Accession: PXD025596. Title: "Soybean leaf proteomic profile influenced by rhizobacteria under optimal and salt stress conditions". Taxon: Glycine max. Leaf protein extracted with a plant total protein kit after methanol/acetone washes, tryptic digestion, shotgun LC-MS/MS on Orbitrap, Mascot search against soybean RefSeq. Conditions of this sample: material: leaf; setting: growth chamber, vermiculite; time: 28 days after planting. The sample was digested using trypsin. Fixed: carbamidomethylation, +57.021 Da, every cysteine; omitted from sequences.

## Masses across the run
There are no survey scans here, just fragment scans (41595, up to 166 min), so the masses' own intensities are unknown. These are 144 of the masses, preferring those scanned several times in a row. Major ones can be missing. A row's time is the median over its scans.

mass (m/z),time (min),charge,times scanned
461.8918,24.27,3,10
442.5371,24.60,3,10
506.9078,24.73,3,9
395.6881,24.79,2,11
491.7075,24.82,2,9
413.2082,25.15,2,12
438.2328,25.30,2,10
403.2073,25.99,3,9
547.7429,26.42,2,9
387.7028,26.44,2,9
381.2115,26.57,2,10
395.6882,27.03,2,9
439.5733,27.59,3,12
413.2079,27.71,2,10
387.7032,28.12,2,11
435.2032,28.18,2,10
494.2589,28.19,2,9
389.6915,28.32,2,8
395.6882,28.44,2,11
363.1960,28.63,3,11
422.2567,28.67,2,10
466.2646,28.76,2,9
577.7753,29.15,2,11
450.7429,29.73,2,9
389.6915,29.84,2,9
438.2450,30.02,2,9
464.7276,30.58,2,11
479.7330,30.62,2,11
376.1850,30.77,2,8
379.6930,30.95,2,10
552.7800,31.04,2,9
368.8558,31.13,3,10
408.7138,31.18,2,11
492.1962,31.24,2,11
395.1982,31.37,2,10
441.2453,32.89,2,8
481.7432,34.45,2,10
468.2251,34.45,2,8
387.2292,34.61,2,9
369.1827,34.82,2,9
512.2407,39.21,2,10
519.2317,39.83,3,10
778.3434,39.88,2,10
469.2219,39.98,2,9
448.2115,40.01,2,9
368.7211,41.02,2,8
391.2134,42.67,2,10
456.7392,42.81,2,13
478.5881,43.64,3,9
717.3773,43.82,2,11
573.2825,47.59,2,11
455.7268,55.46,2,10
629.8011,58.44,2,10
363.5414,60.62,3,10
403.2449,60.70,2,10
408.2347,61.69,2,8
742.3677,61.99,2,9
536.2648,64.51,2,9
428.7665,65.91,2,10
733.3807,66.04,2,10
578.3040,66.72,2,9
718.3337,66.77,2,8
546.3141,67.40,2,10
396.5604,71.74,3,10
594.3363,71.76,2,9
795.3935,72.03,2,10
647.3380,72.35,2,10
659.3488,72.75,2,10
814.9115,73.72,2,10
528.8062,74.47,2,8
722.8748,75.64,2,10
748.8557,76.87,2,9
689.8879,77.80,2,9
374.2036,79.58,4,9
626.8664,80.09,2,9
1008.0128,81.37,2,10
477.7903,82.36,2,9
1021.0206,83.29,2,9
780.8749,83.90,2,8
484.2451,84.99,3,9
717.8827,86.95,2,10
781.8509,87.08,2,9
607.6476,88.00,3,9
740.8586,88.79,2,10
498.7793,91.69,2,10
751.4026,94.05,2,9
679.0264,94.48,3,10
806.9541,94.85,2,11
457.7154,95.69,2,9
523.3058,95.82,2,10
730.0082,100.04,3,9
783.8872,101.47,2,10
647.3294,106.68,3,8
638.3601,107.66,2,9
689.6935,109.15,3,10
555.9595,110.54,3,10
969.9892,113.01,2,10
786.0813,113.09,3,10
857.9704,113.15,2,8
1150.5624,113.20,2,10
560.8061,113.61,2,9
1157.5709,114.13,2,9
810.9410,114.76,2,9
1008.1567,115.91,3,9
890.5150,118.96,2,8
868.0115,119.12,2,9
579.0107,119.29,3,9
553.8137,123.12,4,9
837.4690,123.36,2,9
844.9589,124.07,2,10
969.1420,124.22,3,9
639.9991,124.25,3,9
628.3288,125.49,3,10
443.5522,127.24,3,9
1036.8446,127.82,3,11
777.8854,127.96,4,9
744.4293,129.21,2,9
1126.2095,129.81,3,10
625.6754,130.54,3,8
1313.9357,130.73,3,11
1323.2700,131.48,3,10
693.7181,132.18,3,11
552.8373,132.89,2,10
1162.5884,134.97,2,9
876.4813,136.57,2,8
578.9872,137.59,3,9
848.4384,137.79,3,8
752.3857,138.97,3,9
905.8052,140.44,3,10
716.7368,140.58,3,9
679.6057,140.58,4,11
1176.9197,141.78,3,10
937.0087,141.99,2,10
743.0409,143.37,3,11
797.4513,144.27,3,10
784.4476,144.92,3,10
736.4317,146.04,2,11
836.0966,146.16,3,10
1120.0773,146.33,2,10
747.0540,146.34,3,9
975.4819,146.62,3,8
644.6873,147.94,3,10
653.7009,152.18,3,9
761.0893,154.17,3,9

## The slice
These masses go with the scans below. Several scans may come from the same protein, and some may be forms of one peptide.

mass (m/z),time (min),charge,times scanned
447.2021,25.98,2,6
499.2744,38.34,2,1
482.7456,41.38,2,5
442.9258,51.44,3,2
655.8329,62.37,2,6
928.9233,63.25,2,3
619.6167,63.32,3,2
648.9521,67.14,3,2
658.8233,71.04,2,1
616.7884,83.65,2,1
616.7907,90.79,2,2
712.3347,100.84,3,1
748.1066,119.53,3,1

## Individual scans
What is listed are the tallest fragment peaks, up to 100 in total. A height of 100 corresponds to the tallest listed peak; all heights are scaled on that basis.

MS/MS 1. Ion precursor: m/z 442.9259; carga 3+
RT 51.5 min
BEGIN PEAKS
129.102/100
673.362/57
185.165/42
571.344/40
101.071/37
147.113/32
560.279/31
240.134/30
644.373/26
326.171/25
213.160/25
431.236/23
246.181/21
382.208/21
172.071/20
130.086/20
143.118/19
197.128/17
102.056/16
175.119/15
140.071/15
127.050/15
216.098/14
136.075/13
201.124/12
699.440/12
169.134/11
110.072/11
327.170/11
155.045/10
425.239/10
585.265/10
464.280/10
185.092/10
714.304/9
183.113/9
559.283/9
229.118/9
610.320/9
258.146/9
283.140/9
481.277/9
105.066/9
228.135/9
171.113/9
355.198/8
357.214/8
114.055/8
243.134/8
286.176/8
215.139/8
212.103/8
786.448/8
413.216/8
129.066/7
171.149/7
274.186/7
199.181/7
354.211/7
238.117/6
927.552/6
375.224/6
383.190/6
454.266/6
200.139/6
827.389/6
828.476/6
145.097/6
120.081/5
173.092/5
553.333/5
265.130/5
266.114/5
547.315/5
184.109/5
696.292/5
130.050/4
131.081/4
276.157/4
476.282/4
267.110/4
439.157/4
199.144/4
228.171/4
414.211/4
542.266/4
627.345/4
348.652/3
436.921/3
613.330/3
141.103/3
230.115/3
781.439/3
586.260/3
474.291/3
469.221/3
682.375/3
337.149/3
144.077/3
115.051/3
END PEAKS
Rank 1: QTAVVEKPVEVK
ID confidence: 0.99
Other possibilities: n/a
Protein: Cytochrome c oxidase subunit 6b-1 (LOC100794661, I1MAW4)
Peak identities:
147.113: y1
246.181: y2
375.224: y3
474.291: y4
571.344: y5
286.176: y5^2+
699.440: y6
828.476: y7
927.552: y8
464.280: y8^2+
230.115: b2
129.102: y1-H2O
130.086: y1-NH3
228.171: y2-H2O
357.214: y3-H2O
553.333: y5-H2O
212.103: b2-H2O
283.140: b3-H2O
382.208: b4-H2O
383.190: b4-NH3
481.277: b5-H2O
610.320: b6-H2O
101.071: a1
436.921: precursor-H2O^3+
326.171: int(PVE)
355.198: int(EKP)
425.239: int(PVEV)
454.266: int(VEKP)
102.056: imm(E)
Further peaks fit a co-eluting peptide: VLLEAQGR (2+), giving y1 175.119, b2 213.160, y4 431.236, y5 560.279, y6 673.362, y7 786.448

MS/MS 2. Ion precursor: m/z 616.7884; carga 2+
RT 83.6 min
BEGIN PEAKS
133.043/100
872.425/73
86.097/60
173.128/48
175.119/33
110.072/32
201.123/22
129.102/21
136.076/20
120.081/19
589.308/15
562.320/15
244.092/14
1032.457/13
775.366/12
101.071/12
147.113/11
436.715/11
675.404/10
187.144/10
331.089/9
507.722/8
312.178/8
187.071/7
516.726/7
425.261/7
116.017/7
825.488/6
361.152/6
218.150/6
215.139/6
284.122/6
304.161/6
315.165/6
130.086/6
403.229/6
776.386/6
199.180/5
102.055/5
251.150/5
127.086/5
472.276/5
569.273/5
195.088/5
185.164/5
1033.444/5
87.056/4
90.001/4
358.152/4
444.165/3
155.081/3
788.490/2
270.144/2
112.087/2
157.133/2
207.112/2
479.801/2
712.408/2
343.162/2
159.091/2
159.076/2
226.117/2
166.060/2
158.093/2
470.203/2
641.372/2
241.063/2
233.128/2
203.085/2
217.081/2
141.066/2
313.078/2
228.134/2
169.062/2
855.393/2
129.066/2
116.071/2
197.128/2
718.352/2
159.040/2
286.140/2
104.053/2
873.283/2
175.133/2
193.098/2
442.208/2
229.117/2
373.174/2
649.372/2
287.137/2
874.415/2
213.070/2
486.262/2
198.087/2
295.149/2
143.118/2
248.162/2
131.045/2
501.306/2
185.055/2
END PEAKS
Rank 1: SLCPGEWVER
ID confidence: 0.90
Other possibilities: SLCPGEWIDR (confidence 0.05)
The evidence is split between these peptides.
Protein: a variant or close relative of Cytochrome c oxidase subunit 6b-1 (LOC100794661, I1MAW4)
Peak identities (first sequence):
175.119: y1
304.161: y2
403.229: y3
589.308: y4
718.352: y5
775.366: y6
872.425: y7
436.715: y7^2+
1032.457: y8
516.726: y8^2+
201.123: b2
361.152: b3
158.093: y1-NH3
287.137: y2-NH3
855.393: y7-NH3
507.722: y8-H2O^2+
173.128: a2
127.086: int(PG-CO)
155.081: int(PG)
159.076: int(GE-CO)
169.062: int(GE-H2O)
187.071: int(GE)
229.117: int(VE)
284.122: int(PGE)
470.203: int(PGEW)
569.273: int(PGEWV)
86.097: imm(L/I)
102.055: imm(E)
112.087: imm(R-NH3)
133.043: imm(C(cam))
159.091: imm(W)

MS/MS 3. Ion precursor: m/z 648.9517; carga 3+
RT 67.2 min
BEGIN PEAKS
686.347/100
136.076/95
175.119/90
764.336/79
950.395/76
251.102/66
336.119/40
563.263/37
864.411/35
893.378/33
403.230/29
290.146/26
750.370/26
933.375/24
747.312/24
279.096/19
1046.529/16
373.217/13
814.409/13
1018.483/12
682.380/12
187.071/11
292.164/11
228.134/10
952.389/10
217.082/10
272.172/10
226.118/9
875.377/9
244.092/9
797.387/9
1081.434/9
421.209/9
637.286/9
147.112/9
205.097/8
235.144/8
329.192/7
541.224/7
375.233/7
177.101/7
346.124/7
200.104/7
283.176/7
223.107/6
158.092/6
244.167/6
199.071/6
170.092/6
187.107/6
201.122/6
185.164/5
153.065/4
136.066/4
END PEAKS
Rank 1: YKESELNMGENSCIDR
ID confidence: 0.99
Other possibilities: n/a
Protein: Mitochondrial import inner membrane translocase subunit (GLYMA_02G308400, I1JJT6)
Peak identities:
175.119: y1
290.146: y2
403.230: y3
563.263: y4
764.336: y6
893.378: y7
950.395: y8
1081.434: y9
541.224: y9^2+
292.164: b2
421.209: b3
637.286: b5
750.370: b6
864.411: b7
158.092: y1-NH3
747.312: y6-NH3
875.377: y7-H2O
933.375: y8-NH3
187.071: int(GE)
199.071: int(ES-H2O)
217.082: int(ES)
228.134: int(LN)
244.092: int(EN)
346.124: int(ESE)
136.076: imm(Y)

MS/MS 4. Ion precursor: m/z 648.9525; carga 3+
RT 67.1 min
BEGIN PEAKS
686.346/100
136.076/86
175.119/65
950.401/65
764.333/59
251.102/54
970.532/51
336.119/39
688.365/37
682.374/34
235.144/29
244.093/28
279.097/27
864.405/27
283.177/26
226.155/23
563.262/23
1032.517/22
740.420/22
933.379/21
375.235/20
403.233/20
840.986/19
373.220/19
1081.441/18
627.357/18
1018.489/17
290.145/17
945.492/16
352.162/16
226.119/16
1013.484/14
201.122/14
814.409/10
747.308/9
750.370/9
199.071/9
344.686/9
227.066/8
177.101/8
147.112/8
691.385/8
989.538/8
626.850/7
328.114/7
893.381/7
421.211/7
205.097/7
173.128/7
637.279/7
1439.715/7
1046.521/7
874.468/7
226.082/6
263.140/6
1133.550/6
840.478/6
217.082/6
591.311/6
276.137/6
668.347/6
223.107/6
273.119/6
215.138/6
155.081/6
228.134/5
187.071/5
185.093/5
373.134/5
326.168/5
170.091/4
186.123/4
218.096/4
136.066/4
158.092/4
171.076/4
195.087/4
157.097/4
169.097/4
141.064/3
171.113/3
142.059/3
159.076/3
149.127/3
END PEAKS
The same precursor as scan 3 and at about the same time. Recurring here: scan 3's y1, y2, y3, y4, y6, y7, y8 and y9.
Rank 1: YKESELNMGENSCIDR
ID confidence: 0.99
Other possibilities: n/a
Protein: Mitochondrial import inner membrane translocase subunit (GLYMA_02G308400, I1JJT6)
Peak identities:
175.119: y1
290.145: y2
403.233: y3
563.262: y4
764.333: y6
893.381: y7
950.401: y8
1081.441: y9
421.211: b3
637.279: b5
750.370: b6
864.405: b7
158.092: y1-NH3
273.119: y2-NH3
747.308: y6-NH3
933.379: y8-NH3
136.076: imm(Y)
Further peaks fit a co-eluting peptide: DQENKPSITVVQGPKPGKPTDLSR (4+), giving b2 244.093, b3 373.134, y3 375.235, y5 591.311, y6 688.365, y9 970.532, b9 1013.484

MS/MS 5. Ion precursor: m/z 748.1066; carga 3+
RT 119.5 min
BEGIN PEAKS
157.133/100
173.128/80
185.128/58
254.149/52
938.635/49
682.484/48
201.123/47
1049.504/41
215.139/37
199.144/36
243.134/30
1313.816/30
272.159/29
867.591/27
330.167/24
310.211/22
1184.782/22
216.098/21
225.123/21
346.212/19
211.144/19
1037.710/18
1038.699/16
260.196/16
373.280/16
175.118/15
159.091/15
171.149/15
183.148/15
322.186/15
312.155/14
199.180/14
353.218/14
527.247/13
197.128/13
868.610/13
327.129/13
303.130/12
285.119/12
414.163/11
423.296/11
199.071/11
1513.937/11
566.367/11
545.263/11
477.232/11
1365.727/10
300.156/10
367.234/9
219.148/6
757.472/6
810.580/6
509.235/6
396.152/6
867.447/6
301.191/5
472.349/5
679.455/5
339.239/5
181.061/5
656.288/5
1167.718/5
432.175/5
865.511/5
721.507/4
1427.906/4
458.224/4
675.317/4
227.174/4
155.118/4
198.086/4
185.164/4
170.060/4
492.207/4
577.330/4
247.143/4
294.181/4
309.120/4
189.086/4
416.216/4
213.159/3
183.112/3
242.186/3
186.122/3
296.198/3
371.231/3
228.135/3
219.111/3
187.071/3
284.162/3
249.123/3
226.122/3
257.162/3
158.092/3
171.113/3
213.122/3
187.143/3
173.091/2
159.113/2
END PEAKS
Rank 1: ALSLESQSIEFVAGKPLVLLK
ID confidence: 0.99
Other possibilities: n/a
Protein: N-acyl-aliphatic-L-amino acid amidohydrolase (LOC100783172, I1NCV4)
Peak identities:
260.196: y2
373.280: y3
187.143: y3^2+
472.349: y4
682.484: y6
810.580: y7
867.591: y8
938.635: y9
1037.710: y10
1184.782: y11
1313.816: y12
1513.937: y14
757.472: y14^2+
185.128: b2
272.159: b3
242.186: y2-H2O
254.149: b3-H2O
367.234: b4-H2O
157.133: a2
228.135: int(VAG)
257.162: int(AGK)
285.119: int(SQS-H2O)
303.130: int(SQS)
310.211: int(PLV)
312.155: int(SLE-H2O)
330.167: int(SLE)
339.239: int(KPL)
416.216: int(SQSI)
423.296: int(PLVL)
432.175: int(ESQS)
458.224: int(LESQ)
477.232: int(SIEF)

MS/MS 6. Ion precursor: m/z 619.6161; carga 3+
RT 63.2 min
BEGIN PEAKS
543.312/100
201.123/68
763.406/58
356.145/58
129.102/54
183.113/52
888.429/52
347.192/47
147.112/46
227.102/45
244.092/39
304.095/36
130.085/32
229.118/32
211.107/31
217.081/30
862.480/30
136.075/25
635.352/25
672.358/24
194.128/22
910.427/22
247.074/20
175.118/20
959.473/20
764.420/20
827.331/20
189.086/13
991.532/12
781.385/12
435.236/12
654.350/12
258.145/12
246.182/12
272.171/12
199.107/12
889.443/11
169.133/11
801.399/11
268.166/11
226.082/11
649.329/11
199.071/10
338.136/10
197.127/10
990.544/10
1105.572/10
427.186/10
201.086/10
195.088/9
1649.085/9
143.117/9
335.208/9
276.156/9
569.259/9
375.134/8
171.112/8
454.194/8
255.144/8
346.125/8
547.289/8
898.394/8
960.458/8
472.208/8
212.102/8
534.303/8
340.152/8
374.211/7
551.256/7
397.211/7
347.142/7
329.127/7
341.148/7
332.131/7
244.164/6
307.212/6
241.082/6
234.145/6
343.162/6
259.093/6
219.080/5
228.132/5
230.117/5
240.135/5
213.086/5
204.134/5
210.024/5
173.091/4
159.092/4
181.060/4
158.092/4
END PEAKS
Rank 1: EVENPEEAASEEPVAEK
ID confidence: 0.99
Other possibilities: n/a
Protein: Cytochrome c oxidase subunit 6b-1 (LOC100794661, I1MAW4)
Peak identities:
147.112: y1
276.156: y2
347.192: y3
543.312: y5
672.358: y6
801.399: y7
888.429: y8
959.473: y9
229.118: b2
472.208: b4
569.259: b5
827.331: b7
898.394: b8
129.102: y1-H2O
130.085: y1-NH3
258.145: y2-H2O
654.350: y6-H2O
211.107: b2-H2O
340.152: b3-H2O
454.194: b4-H2O
551.256: b5-H2O
201.123: a2
268.166: int(PVA)
338.136: int(PEE-H2O)
341.148: int(ENP)
343.162: int(VEN)
346.125: int(SEE)
356.145: int(PEE)
397.211: int(EPVA)
Further peaks fit a co-eluting peptide: MDGAVQTVYPR (2+), giving y1 175.118, b2 247.074, y2 272.171, b3 304.095, b4 375.134, y3 435.236, y4 534.303, y5 635.352, y6 763.406, y7 862.480

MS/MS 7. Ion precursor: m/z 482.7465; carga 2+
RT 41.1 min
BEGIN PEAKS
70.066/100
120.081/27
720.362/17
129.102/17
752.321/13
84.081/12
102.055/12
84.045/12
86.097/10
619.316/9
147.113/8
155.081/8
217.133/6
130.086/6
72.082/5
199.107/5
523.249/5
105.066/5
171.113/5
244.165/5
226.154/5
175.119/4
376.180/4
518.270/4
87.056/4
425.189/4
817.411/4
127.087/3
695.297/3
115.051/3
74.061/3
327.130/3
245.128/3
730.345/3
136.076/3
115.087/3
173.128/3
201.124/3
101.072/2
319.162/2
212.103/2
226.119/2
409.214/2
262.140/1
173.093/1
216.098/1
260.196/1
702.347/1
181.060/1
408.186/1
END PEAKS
Rank 1: FPTTNQTR
ID confidence: 0.99
Other possibilities: n/a
Protein: Cytochrome c oxidase subunit 6b-1 (LOC100794661, I1MAW4)
Peak identities:
175.119: y1
518.270: y4
619.316: y5
720.362: y6
817.411: y7
409.214: y7^2+
245.128: b2
702.347: y6-H2O
217.133: a2
171.113: int(PT-CO)
199.107: int(PT)
216.098: int(TN)
70.066: imm(P)
74.061: imm(T)
84.045: imm(Q-NH3)
87.056: imm(N)
101.072: imm(Q)
120.081: imm(F)
Further peaks fit a co-eluting peptide: GGPGGDFGGDK (2+), giving b2 115.051, y1 147.113, b3 212.103, y2 262.140, y3 319.162, y4 376.180, y5 523.249, y7 695.297, y8 752.321

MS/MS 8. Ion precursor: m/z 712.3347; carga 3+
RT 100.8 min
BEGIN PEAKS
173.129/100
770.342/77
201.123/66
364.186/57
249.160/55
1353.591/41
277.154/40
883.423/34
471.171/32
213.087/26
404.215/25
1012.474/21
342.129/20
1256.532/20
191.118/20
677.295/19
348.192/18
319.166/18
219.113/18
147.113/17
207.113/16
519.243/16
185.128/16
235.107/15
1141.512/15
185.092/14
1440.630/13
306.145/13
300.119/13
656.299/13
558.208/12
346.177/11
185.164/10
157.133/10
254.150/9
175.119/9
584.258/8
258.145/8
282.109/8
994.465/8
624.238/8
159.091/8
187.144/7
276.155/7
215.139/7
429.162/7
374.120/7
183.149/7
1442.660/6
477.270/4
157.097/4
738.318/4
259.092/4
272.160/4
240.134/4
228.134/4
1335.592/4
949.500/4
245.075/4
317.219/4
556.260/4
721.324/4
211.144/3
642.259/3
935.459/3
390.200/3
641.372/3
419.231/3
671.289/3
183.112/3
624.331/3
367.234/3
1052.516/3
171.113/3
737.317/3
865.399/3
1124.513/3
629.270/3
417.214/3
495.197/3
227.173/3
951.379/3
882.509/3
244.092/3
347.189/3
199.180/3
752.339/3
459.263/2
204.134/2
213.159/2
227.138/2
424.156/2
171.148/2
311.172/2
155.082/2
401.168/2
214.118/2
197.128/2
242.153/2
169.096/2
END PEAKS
Rank 1: SLYLAFSPDEEIGGHDGAEK
ID confidence: 0.99
Other possibilities: n/a
Protein: N-acyl-aliphatic-L-amino acid amidohydrolase (LOC100783172, I1NCV4)
Peak identities:
147.113: y1
276.155: y2
347.189: y3
404.215: y4
519.243: y5
656.299: y6
770.342: y8
883.423: y9
1012.474: y10
1141.512: y11
1256.532: y12
1353.591: y13
677.295: y13^2+
1440.630: y14
201.123: b2
364.186: b3
477.270: b4
258.145: y2-H2O
752.339: y8-H2O
994.465: y10-H2O
1335.592: y13-H2O
183.112: b2-H2O
346.177: b3-H2O
459.263: b4-H2O
173.129: a2
157.097: int(SP-CO)
157.133: int(LA-CO)
171.113: int(IG)
185.092: int(SP)
185.128: int(LA)
191.118: int(AF-CO)
207.113: int(FS-CO)
213.087: int(PD)
219.113: int(AF)
228.134: int(IGG)
235.107: int(FS)
244.092: int(DGA)
245.075: int(DE)
249.160: int(LY-CO)
259.092: int(EE)
277.154: int(LY)
282.109: int(SPD-H2O)
300.119: int(SPD)
306.145: int(AFS)
342.129: int(PDE)
348.192: int(YLA)
374.120: int(DEE)
419.231: int(LAFS)
429.162: int(SPDE)
471.171: int(PDEE)
584.258: int(PDEEI)

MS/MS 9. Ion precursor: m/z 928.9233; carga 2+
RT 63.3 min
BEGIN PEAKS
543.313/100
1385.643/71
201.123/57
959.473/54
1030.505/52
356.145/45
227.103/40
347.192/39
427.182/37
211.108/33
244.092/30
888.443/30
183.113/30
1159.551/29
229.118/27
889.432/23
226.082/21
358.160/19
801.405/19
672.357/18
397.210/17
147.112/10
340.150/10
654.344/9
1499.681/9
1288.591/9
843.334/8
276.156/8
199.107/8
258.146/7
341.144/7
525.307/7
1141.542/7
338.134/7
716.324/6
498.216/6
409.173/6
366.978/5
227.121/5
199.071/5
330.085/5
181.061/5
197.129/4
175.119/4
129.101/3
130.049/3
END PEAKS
Same neutral mass as scan 6, at another charge and at about the same time. Shared peaks include that scan's b2, y1, y2, y3, y5, y6, y7 and y9.
Rank 1: EVENPEEAASEEPVAEK
ID confidence: 0.99
Other possibilities: n/a
Protein: Cytochrome c oxidase subunit 6b-1 (LOC100794661, I1MAW4)
Peak identities:
147.112: y1
276.156: y2
347.192: y3
543.313: y5
672.357: y6
801.405: y7
959.473: y9
1030.505: y10
1159.551: y11
1288.591: y12
1385.643: y13
1499.681: y14
229.118: b2
358.160: b3
129.101: y1-H2O
258.146: y2-H2O
525.307: y5-H2O
654.344: y6-H2O
1141.542: y11-H2O
211.108: b2-H2O
340.150: b3-H2O
201.123: a2
197.129: int(PV)
199.107: int(PE-CO)
226.082: int(EN-H2O)
227.103: int(PE)
244.092: int(EN)
338.134: int(PEE-H2O)
341.144: int(ENP)
356.145: int(PEE)
397.210: int(EPVA)
427.182: int(PEEA)
498.216: int(PEEAA)

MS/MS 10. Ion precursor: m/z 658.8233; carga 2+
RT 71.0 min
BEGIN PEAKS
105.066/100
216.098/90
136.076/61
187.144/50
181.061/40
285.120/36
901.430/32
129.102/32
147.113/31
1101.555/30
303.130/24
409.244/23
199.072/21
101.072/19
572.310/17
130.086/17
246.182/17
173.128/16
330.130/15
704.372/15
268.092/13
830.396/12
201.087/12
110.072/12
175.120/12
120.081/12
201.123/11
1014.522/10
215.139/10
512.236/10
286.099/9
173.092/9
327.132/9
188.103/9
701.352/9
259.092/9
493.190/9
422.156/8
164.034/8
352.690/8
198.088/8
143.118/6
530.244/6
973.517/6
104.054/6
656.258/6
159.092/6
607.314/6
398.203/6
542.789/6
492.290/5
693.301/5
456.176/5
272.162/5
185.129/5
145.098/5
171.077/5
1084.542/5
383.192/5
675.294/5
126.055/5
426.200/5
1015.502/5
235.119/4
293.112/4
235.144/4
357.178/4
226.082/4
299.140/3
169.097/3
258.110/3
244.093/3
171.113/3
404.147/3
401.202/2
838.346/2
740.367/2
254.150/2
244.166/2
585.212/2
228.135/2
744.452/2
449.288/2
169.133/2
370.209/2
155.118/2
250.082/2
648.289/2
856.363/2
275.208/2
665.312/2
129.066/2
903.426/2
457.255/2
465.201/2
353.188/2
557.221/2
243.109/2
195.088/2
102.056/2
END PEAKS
Rank 1: SQSLAEEYYVK
ID confidence: 0.99
Other possibilities: n/a
Protein: Cytochrome c oxidase subunit 6b-1 (LOC100794661, I1MAW4)
Peak identities:
147.113: y1
246.182: y2
409.244: y3
572.310: y4
701.352: y5
830.396: y6
901.430: y7
1014.522: y8
1101.555: y9
216.098: b2
303.130: b3
129.102: y1-H2O
130.086: y1-NH3
198.088: b2-H2O
199.072: b2-NH3
285.120: b3-H2O
286.099: b3-NH3
398.203: b4-H2O
188.103: a2
173.092: int(AE-CO)
173.128: int(SL-CO)
185.129: int(LA)
201.087: int(AE)
201.123: int(SL)
254.150: int(SLA-H2O)
259.092: int(EE)
272.162: int(SLA)
293.112: int(EY)
299.140: int(YY-CO)
327.132: int(YY)
330.130: int(AEE)
401.202: int(SLAE)
404.147: int(EEY-H2O)
422.156: int(EEY)
426.200: int(YYV)
456.176: int(EYY)
101.072: imm(Q)
102.056: imm(E)
136.076: imm(Y)

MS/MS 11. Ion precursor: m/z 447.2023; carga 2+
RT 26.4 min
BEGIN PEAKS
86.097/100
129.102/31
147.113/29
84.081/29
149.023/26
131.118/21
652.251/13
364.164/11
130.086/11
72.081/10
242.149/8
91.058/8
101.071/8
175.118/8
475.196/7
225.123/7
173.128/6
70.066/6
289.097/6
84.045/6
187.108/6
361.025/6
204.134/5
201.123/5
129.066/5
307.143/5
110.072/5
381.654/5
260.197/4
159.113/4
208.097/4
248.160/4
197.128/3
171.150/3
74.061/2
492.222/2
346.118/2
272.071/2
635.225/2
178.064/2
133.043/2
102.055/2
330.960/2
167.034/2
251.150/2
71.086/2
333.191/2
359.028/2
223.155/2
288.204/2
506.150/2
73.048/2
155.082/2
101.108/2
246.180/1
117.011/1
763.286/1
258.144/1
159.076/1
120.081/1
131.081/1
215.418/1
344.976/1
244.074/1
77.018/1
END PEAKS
Rank 1: LQCQGCK
ID confidence: 0.99
Other possibilities: n/a
Protein: 60S ribosomal protein L44 (LOC100305488, I1K2S3)
Peak identities:
147.113: y1
307.143: y2
364.164: y3
492.222: y4
652.251: y5
242.149: b2
129.102: y1-H2O
130.086: y1-NH3
475.196: y4-NH3
635.225: y5-NH3
763.286: y6-NH3
225.123: b2-NH3
289.097: int(QC)
346.118: int(CQG)
506.150: int(CQGC)
84.045: imm(Q-NH3)
84.081: imm(K-NH3)
86.097: imm(L/I)
101.071: imm(Q)
101.108: imm(K)
133.043: imm(C(cam))

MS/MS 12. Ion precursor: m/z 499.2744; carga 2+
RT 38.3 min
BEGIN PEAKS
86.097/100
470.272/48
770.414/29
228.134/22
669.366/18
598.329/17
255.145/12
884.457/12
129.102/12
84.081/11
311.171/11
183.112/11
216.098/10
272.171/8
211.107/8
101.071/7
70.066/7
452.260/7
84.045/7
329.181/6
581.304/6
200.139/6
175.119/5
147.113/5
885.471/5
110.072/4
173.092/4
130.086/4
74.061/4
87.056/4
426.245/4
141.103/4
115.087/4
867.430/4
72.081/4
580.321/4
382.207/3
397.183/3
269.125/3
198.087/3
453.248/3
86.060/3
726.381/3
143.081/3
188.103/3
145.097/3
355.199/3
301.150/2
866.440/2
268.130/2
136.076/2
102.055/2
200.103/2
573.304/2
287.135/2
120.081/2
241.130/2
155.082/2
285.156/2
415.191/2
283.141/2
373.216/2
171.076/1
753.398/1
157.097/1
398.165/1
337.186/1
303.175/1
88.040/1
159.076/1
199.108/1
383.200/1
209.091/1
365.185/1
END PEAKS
Rank 1: INTAQPTPR
ID confidence: 0.99
Other possibilities: n/a
Protein: N-acyl-aliphatic-L-amino acid amidohydrolase (LOC100783172, I1NCV4)
Peak identities:
175.119: y1
272.171: y2
373.216: y3
470.272: y4
598.329: y5
669.366: y6
770.414: y7
884.457: y8
228.134: b2
329.181: b3
726.381: b7
255.145: y2-NH3
452.260: y4-H2O
453.248: y4-NH3
580.321: y5-H2O
581.304: y5-NH3
866.440: y8-H2O
867.430: y8-NH3
211.107: b2-NH3
311.171: b3-H2O
382.207: b4-H2O
200.139: a2
145.097: int(TA-CO)
155.082: int(TA-H2O)
173.092: int(TA)
188.103: int(NT-CO)
198.087: int(NT-H2O)
199.108: int(PT)
200.103: int(AQ)
216.098: int(NT)
269.125: int(NTA-H2O)
283.141: int(TAQ-H2O)
287.135: int(NTA)
301.150: int(TAQ)
415.191: int(NTAQ)
70.066: imm(P)
74.061: imm(T)
84.045: imm(Q-NH3)
86.097: imm(L/I)
87.056: imm(N)
101.071: imm(Q)

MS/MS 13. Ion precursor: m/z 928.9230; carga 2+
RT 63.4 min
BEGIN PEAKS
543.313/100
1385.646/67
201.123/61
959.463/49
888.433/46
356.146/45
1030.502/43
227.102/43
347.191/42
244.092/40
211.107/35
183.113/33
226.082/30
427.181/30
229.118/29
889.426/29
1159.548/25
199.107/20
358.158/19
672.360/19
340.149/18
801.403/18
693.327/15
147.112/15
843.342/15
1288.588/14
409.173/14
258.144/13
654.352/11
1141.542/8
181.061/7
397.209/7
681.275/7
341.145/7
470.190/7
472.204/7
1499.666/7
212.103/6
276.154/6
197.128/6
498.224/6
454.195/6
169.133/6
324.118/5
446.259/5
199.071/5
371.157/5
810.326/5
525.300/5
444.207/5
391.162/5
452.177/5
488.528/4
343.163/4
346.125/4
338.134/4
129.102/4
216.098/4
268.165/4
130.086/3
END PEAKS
The same precursor as scan 9 and at about the same time. The peaks in common include scan 9's y6, y7, y9, y10, y11, y12, y13 and y14.
Rank 1: EVENPEEAASEEPVAEK
ID confidence: 0.99
Other possibilities: n/a
Protein: Cytochrome c oxidase subunit 6b-1 (LOC100794661, I1MAW4)
Peak identities:
147.112: y1
276.154: y2
347.191: y3
446.259: y4
543.313: y5
672.360: y6
801.403: y7
888.433: y8
959.463: y9
1030.502: y10
1159.548: y11
1288.588: y12
1385.646: y13
693.327: y13^2+
1499.666: y14
229.118: b2
358.158: b3
472.204: b4
129.102: y1-H2O
130.086: y1-NH3
258.144: y2-H2O
525.300: y5-H2O
654.352: y6-H2O
1141.542: y11-H2O
211.107: b2-H2O
340.149: b3-H2O
454.195: b4-H2O
681.275: b6-NH3
810.326: b7-NH3
201.123: a2
444.207: a4
169.133: int(PV-CO)
197.128: int(PV)
199.107: int(PE-CO)
212.103: int(NP)
216.098: int(EN-CO)
226.082: int(EN-H2O)
227.102: int(PE)
244.092: int(EN)
268.165: int(PVA)
338.134: int(PEE-H2O)
341.145: int(ENP)
343.163: int(VEN)
346.125: int(SEE)
356.146: int(PEE)
397.209: int(EPVA)
427.181: int(PEEA)
470.190: int(ENPE)

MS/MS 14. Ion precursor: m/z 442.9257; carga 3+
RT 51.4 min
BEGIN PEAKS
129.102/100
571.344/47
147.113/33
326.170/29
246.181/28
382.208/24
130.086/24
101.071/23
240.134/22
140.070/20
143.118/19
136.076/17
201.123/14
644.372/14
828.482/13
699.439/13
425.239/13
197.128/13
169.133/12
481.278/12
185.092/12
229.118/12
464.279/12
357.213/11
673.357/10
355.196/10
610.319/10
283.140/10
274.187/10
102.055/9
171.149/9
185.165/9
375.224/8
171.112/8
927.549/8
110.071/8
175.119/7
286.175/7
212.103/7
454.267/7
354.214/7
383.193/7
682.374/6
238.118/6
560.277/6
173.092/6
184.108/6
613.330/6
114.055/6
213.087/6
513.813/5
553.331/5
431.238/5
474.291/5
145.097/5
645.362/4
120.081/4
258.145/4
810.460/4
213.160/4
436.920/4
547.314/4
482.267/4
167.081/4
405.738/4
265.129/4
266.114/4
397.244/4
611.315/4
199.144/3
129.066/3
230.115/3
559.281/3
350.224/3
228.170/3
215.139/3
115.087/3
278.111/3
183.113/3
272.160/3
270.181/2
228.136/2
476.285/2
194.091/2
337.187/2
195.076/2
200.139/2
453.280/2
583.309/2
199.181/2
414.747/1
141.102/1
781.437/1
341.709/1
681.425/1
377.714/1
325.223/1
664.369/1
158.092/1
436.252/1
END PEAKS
Same precursor as scan 1 and at about the same time. Recurring here: that scan's y3, y4, y5, y5^2+, y6, y7, y8 and y8^2+.
Rank 1: QTAVVEKPVEVK
ID confidence: 0.99
Other possibilities: n/a
Protein: Cytochrome c oxidase subunit 6b-1 (LOC100794661, I1MAW4)
Peak identities:
147.113: y1
246.181: y2
375.224: y3
474.291: y4
571.344: y5
286.175: y5^2+
699.439: y6
350.224: y6^2+
828.482: y7
414.747: y7^2+
927.549: y8
464.279: y8^2+
513.813: y9^2+
230.115: b2
129.102: y1-H2O
130.086: y1-NH3
228.170: y2-H2O
357.213: y3-H2O
553.331: y5-H2O
681.425: y6-H2O
341.709: y6-NH3^2+
405.738: y7-H2O^2+
212.103: b2-H2O
213.087: b2-NH3
283.140: b3-H2O
382.208: b4-H2O
383.193: b4-NH3
481.278: b5-H2O
610.319: b6-H2O
101.071: a1
436.920: precursor-H2O^3+
270.181: int(AVV)
272.160: int(TAV)
325.223: int(KPV)
326.170: int(PVE)
337.187: int(EKP-H2O)
355.196: int(EKP)
425.239: int(PVEV)
454.267: int(VEKP)
102.055: imm(E)

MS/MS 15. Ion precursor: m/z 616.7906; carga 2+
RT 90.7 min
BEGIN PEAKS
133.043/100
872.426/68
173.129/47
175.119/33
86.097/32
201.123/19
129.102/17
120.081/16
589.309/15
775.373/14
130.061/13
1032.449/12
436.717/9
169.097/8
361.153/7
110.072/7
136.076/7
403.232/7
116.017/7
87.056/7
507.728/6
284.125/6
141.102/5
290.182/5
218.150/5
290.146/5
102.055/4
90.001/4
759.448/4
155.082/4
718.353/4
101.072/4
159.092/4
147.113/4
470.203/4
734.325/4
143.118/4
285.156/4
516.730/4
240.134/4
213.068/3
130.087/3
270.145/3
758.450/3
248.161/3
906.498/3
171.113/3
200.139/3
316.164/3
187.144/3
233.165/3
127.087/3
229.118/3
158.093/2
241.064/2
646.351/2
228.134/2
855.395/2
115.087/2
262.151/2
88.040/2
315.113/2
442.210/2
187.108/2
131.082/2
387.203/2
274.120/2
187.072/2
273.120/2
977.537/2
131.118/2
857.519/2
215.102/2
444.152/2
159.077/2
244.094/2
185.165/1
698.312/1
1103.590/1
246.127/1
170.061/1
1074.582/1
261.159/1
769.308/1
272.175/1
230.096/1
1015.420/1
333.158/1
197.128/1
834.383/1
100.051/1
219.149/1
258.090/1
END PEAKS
Rank 1: SLCPGEWIDR
ID confidence: 0.99
Other possibilities: n/a
Protein: Cytochrome c oxidase subunit 6b-1 (LOC100794661, I1MAW4)
Peak identities:
175.119: y1
290.146: y2
403.232: y3
589.309: y4
718.353: y5
775.373: y6
872.426: y7
436.717: y7^2+
1032.449: y8
516.730: y8^2+
201.123: b2
361.153: b3
158.093: y1-NH3
273.120: y2-NH3
855.395: y7-NH3
507.728: y8-H2O^2+
173.129: a2
333.158: a3
127.087: int(PG-CO)
155.082: int(PG)
159.077: int(GE-CO)
187.072: int(GE)
229.118: int(ID)
230.096: int(CP-CO)
246.127: int(LC-CO)
258.090: int(CP)
274.120: int(LC)
284.125: int(PGE)
315.113: int(CPG)
444.152: int(CPGE)
470.203: int(PGEW)
698.312: int(PGEWID)
86.097: imm(L/I)
88.040: imm(D)
102.055: imm(E)
133.043: imm(C(cam))
159.092: imm(W)

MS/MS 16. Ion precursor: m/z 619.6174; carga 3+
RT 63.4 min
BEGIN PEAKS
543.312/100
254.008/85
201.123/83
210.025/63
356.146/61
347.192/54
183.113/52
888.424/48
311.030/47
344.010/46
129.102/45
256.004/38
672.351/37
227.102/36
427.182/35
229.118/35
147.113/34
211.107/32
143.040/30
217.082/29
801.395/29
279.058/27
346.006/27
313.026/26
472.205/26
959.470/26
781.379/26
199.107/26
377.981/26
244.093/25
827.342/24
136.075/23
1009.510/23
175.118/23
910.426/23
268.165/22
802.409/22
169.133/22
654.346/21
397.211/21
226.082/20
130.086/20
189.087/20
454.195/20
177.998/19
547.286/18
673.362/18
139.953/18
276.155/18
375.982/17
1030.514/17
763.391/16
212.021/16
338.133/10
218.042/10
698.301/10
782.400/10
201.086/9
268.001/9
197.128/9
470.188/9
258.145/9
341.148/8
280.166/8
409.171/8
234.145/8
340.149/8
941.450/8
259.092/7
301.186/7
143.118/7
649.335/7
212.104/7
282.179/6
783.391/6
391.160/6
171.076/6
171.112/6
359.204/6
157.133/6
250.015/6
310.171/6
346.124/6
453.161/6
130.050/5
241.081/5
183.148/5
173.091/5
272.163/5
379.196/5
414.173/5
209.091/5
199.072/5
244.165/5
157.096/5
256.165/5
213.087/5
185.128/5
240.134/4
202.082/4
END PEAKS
The same neutral mass as scan 13, in a different charge state and at about the same time. The peaks in common include scan 13's y2, y3, y5, y6, y7, y8, y9 and y10.
Rank 1: EVENPEEAASEEPVAEK
ID confidence: 0.99
Other possibilities: n/a
Protein: Cytochrome c oxidase subunit 6b-1 (LOC100794661, I1MAW4)
Peak identities:
147.113: y1
276.155: y2
347.192: y3
543.312: y5
272.163: y5^2+
672.351: y6
801.395: y7
888.424: y8
959.470: y9
1030.514: y10
229.118: b2
472.205: b4
698.301: b6
827.342: b7
129.102: y1-H2O
130.086: y1-NH3
258.145: y2-H2O
654.346: y6-H2O
783.391: y7-H2O
941.450: y9-H2O
211.107: b2-H2O
340.149: b3-H2O
454.195: b4-H2O
201.123: a2
268.165: int(PVA)
338.133: int(PEE-H2O)
341.148: int(ENP)
346.124: int(SEE)
356.146: int(PEE)
397.211: int(EPVA)
427.182: int(PEEA)
470.188: int(ENPE)

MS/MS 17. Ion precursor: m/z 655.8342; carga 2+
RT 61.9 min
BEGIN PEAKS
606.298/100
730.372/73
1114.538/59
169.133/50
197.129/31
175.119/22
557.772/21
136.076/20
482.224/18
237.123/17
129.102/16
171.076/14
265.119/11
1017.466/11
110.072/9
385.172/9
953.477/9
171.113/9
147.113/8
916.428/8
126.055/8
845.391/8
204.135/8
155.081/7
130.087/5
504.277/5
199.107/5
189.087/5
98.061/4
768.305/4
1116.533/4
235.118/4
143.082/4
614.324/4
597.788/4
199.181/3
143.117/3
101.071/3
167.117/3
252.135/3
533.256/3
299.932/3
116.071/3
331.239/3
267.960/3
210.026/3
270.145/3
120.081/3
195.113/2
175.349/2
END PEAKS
Rank 1: VPPTADPESLER
ID confidence: 0.99
Other possibilities: n/a
Protein: N-acyl-aliphatic-L-amino acid amidohydrolase (LOC100783172, I1NCV4)
Peak identities:
175.119: y1
504.277: y4
730.372: y6
916.428: y8
1114.538: y10
557.772: y10^2+
606.298: y11^2+
197.129: b2
597.788: y11-NH3^2+
169.133: a2
167.117: int(PP-CO)
171.113: int(PT-CO)
195.113: int(PP)
199.107: int(PT)
252.135: int(PTA-H2O)
270.145: int(PTA)
385.172: int(PTAD)
482.224: int(PPTAD)

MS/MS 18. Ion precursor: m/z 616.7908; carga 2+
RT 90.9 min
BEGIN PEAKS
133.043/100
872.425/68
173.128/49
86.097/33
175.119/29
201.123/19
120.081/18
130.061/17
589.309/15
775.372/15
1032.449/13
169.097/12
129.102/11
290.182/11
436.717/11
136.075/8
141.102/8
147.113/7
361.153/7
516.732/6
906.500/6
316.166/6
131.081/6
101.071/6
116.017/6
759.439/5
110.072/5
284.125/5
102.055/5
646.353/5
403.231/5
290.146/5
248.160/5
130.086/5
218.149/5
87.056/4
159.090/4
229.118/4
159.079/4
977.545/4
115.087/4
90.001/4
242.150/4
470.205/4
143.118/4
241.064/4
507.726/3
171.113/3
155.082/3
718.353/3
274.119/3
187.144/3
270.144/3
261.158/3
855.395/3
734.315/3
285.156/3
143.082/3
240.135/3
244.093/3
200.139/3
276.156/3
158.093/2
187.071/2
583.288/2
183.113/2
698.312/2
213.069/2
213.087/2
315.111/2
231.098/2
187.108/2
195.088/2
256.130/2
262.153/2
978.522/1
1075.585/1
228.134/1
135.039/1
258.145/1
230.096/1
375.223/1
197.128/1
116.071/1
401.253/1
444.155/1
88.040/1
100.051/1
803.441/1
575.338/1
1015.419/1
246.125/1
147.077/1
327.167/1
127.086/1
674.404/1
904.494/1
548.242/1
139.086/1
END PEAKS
Same precursor as scan 15 and at about the same time. Shared peaks include that scan's y3, y4, y5, y6, y7, y7^2+, y8 and y8^2+.
Rank 1: SLCPGEWIDR
ID confidence: 0.98
Other possibilities: n/a
Protein: Cytochrome c oxidase subunit 6b-1 (LOC100794661, I1MAW4)
Peak identities:
175.119: y1
290.146: y2
403.231: y3
589.309: y4
718.353: y5
775.372: y6
872.425: y7
436.717: y7^2+
1032.449: y8
516.732: y8^2+
201.123: b2
361.153: b3
158.093: y1-NH3
855.395: y7-NH3
507.726: y8-H2O^2+
183.113: b2-H2O
173.128: a2
127.086: int(PG-CO)
155.082: int(PG)
187.071: int(GE)
229.118: int(ID)
246.125: int(LC-CO)
274.119: int(LC)
284.125: int(PGE)
315.111: int(CPG)
444.155: int(CPGE)
470.205: int(PGEW)
583.288: int(PGEWI)
698.312: int(PGEWID)
86.097: imm(L/I)
88.040: imm(D)
102.055: imm(E)
133.043: imm(C(cam))
159.090: imm(W)

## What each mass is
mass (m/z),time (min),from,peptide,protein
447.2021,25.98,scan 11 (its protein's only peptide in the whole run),LQCQGCK,60S ribosomal protein L44 (I1K2S3) (rests on one peptide)
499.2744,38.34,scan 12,INTAQPTPR,N-acyl-aliphatic-L-amino acid amidohydrolase (I1NCV4)
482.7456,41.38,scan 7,FPTTNQTR,Cytochrome c oxidase subunit 6b-1 (I1MAW4)
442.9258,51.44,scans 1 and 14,QTAVVEKPVEVK,Cytochrome c oxidase subunit 6b-1 (I1MAW4)
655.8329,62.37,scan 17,VPPTADPESLER,N-acyl-aliphatic-L-amino acid amidohydrolase (I1NCV4)
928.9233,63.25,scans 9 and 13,EVENPEEAASEEPVAEK,Cytochrome c oxidase subunit 6b-1 (I1MAW4)
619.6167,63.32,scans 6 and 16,EVENPEEAASEEPVAEK,Cytochrome c oxidase subunit 6b-1 (I1MAW4)
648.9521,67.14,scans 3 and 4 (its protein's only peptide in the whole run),YKESELNMGENSCIDR,Mitochondrial import inner membrane translocase subunit (I1JJT6) (rests on one peptide)
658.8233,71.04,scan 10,SQSLAEEYYVK,Cytochrome c oxidase subunit 6b-1 (I1MAW4)
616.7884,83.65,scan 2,SLCPGEWVER,a variant or close relative of Cytochrome c oxidase subunit 6b-1 (I1MAW4)
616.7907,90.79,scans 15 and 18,SLCPGEWIDR,Cytochrome c oxidase subunit 6b-1 (I1MAW4)
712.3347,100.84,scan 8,SLYLAFSPDEEIGGHDGAEK,N-acyl-aliphatic-L-amino acid amidohydrolase (I1NCV4)
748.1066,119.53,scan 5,ALSLESQSIEFVAGKPLVLLK,N-acyl-aliphatic-L-amino acid amidohydrolase (I1NCV4)

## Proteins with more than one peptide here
- Scans 1, 2, 6, 7, 9, 10, 13, 14, 15, 16 and 18: 6 peptides of Cytochrome c oxidase subunit 6b-1 (LOC100794661, I1MAW4) or of its close relatives.
- Scans 5, 8, 12 and 17: 4 peptides of N-acyl-aliphatic-L-amino acid amidohydrolase (LOC100783172, I1NCV4). These scans cover residues 42-50, 64-84, 158-177 and 302-313 of its 449 residues.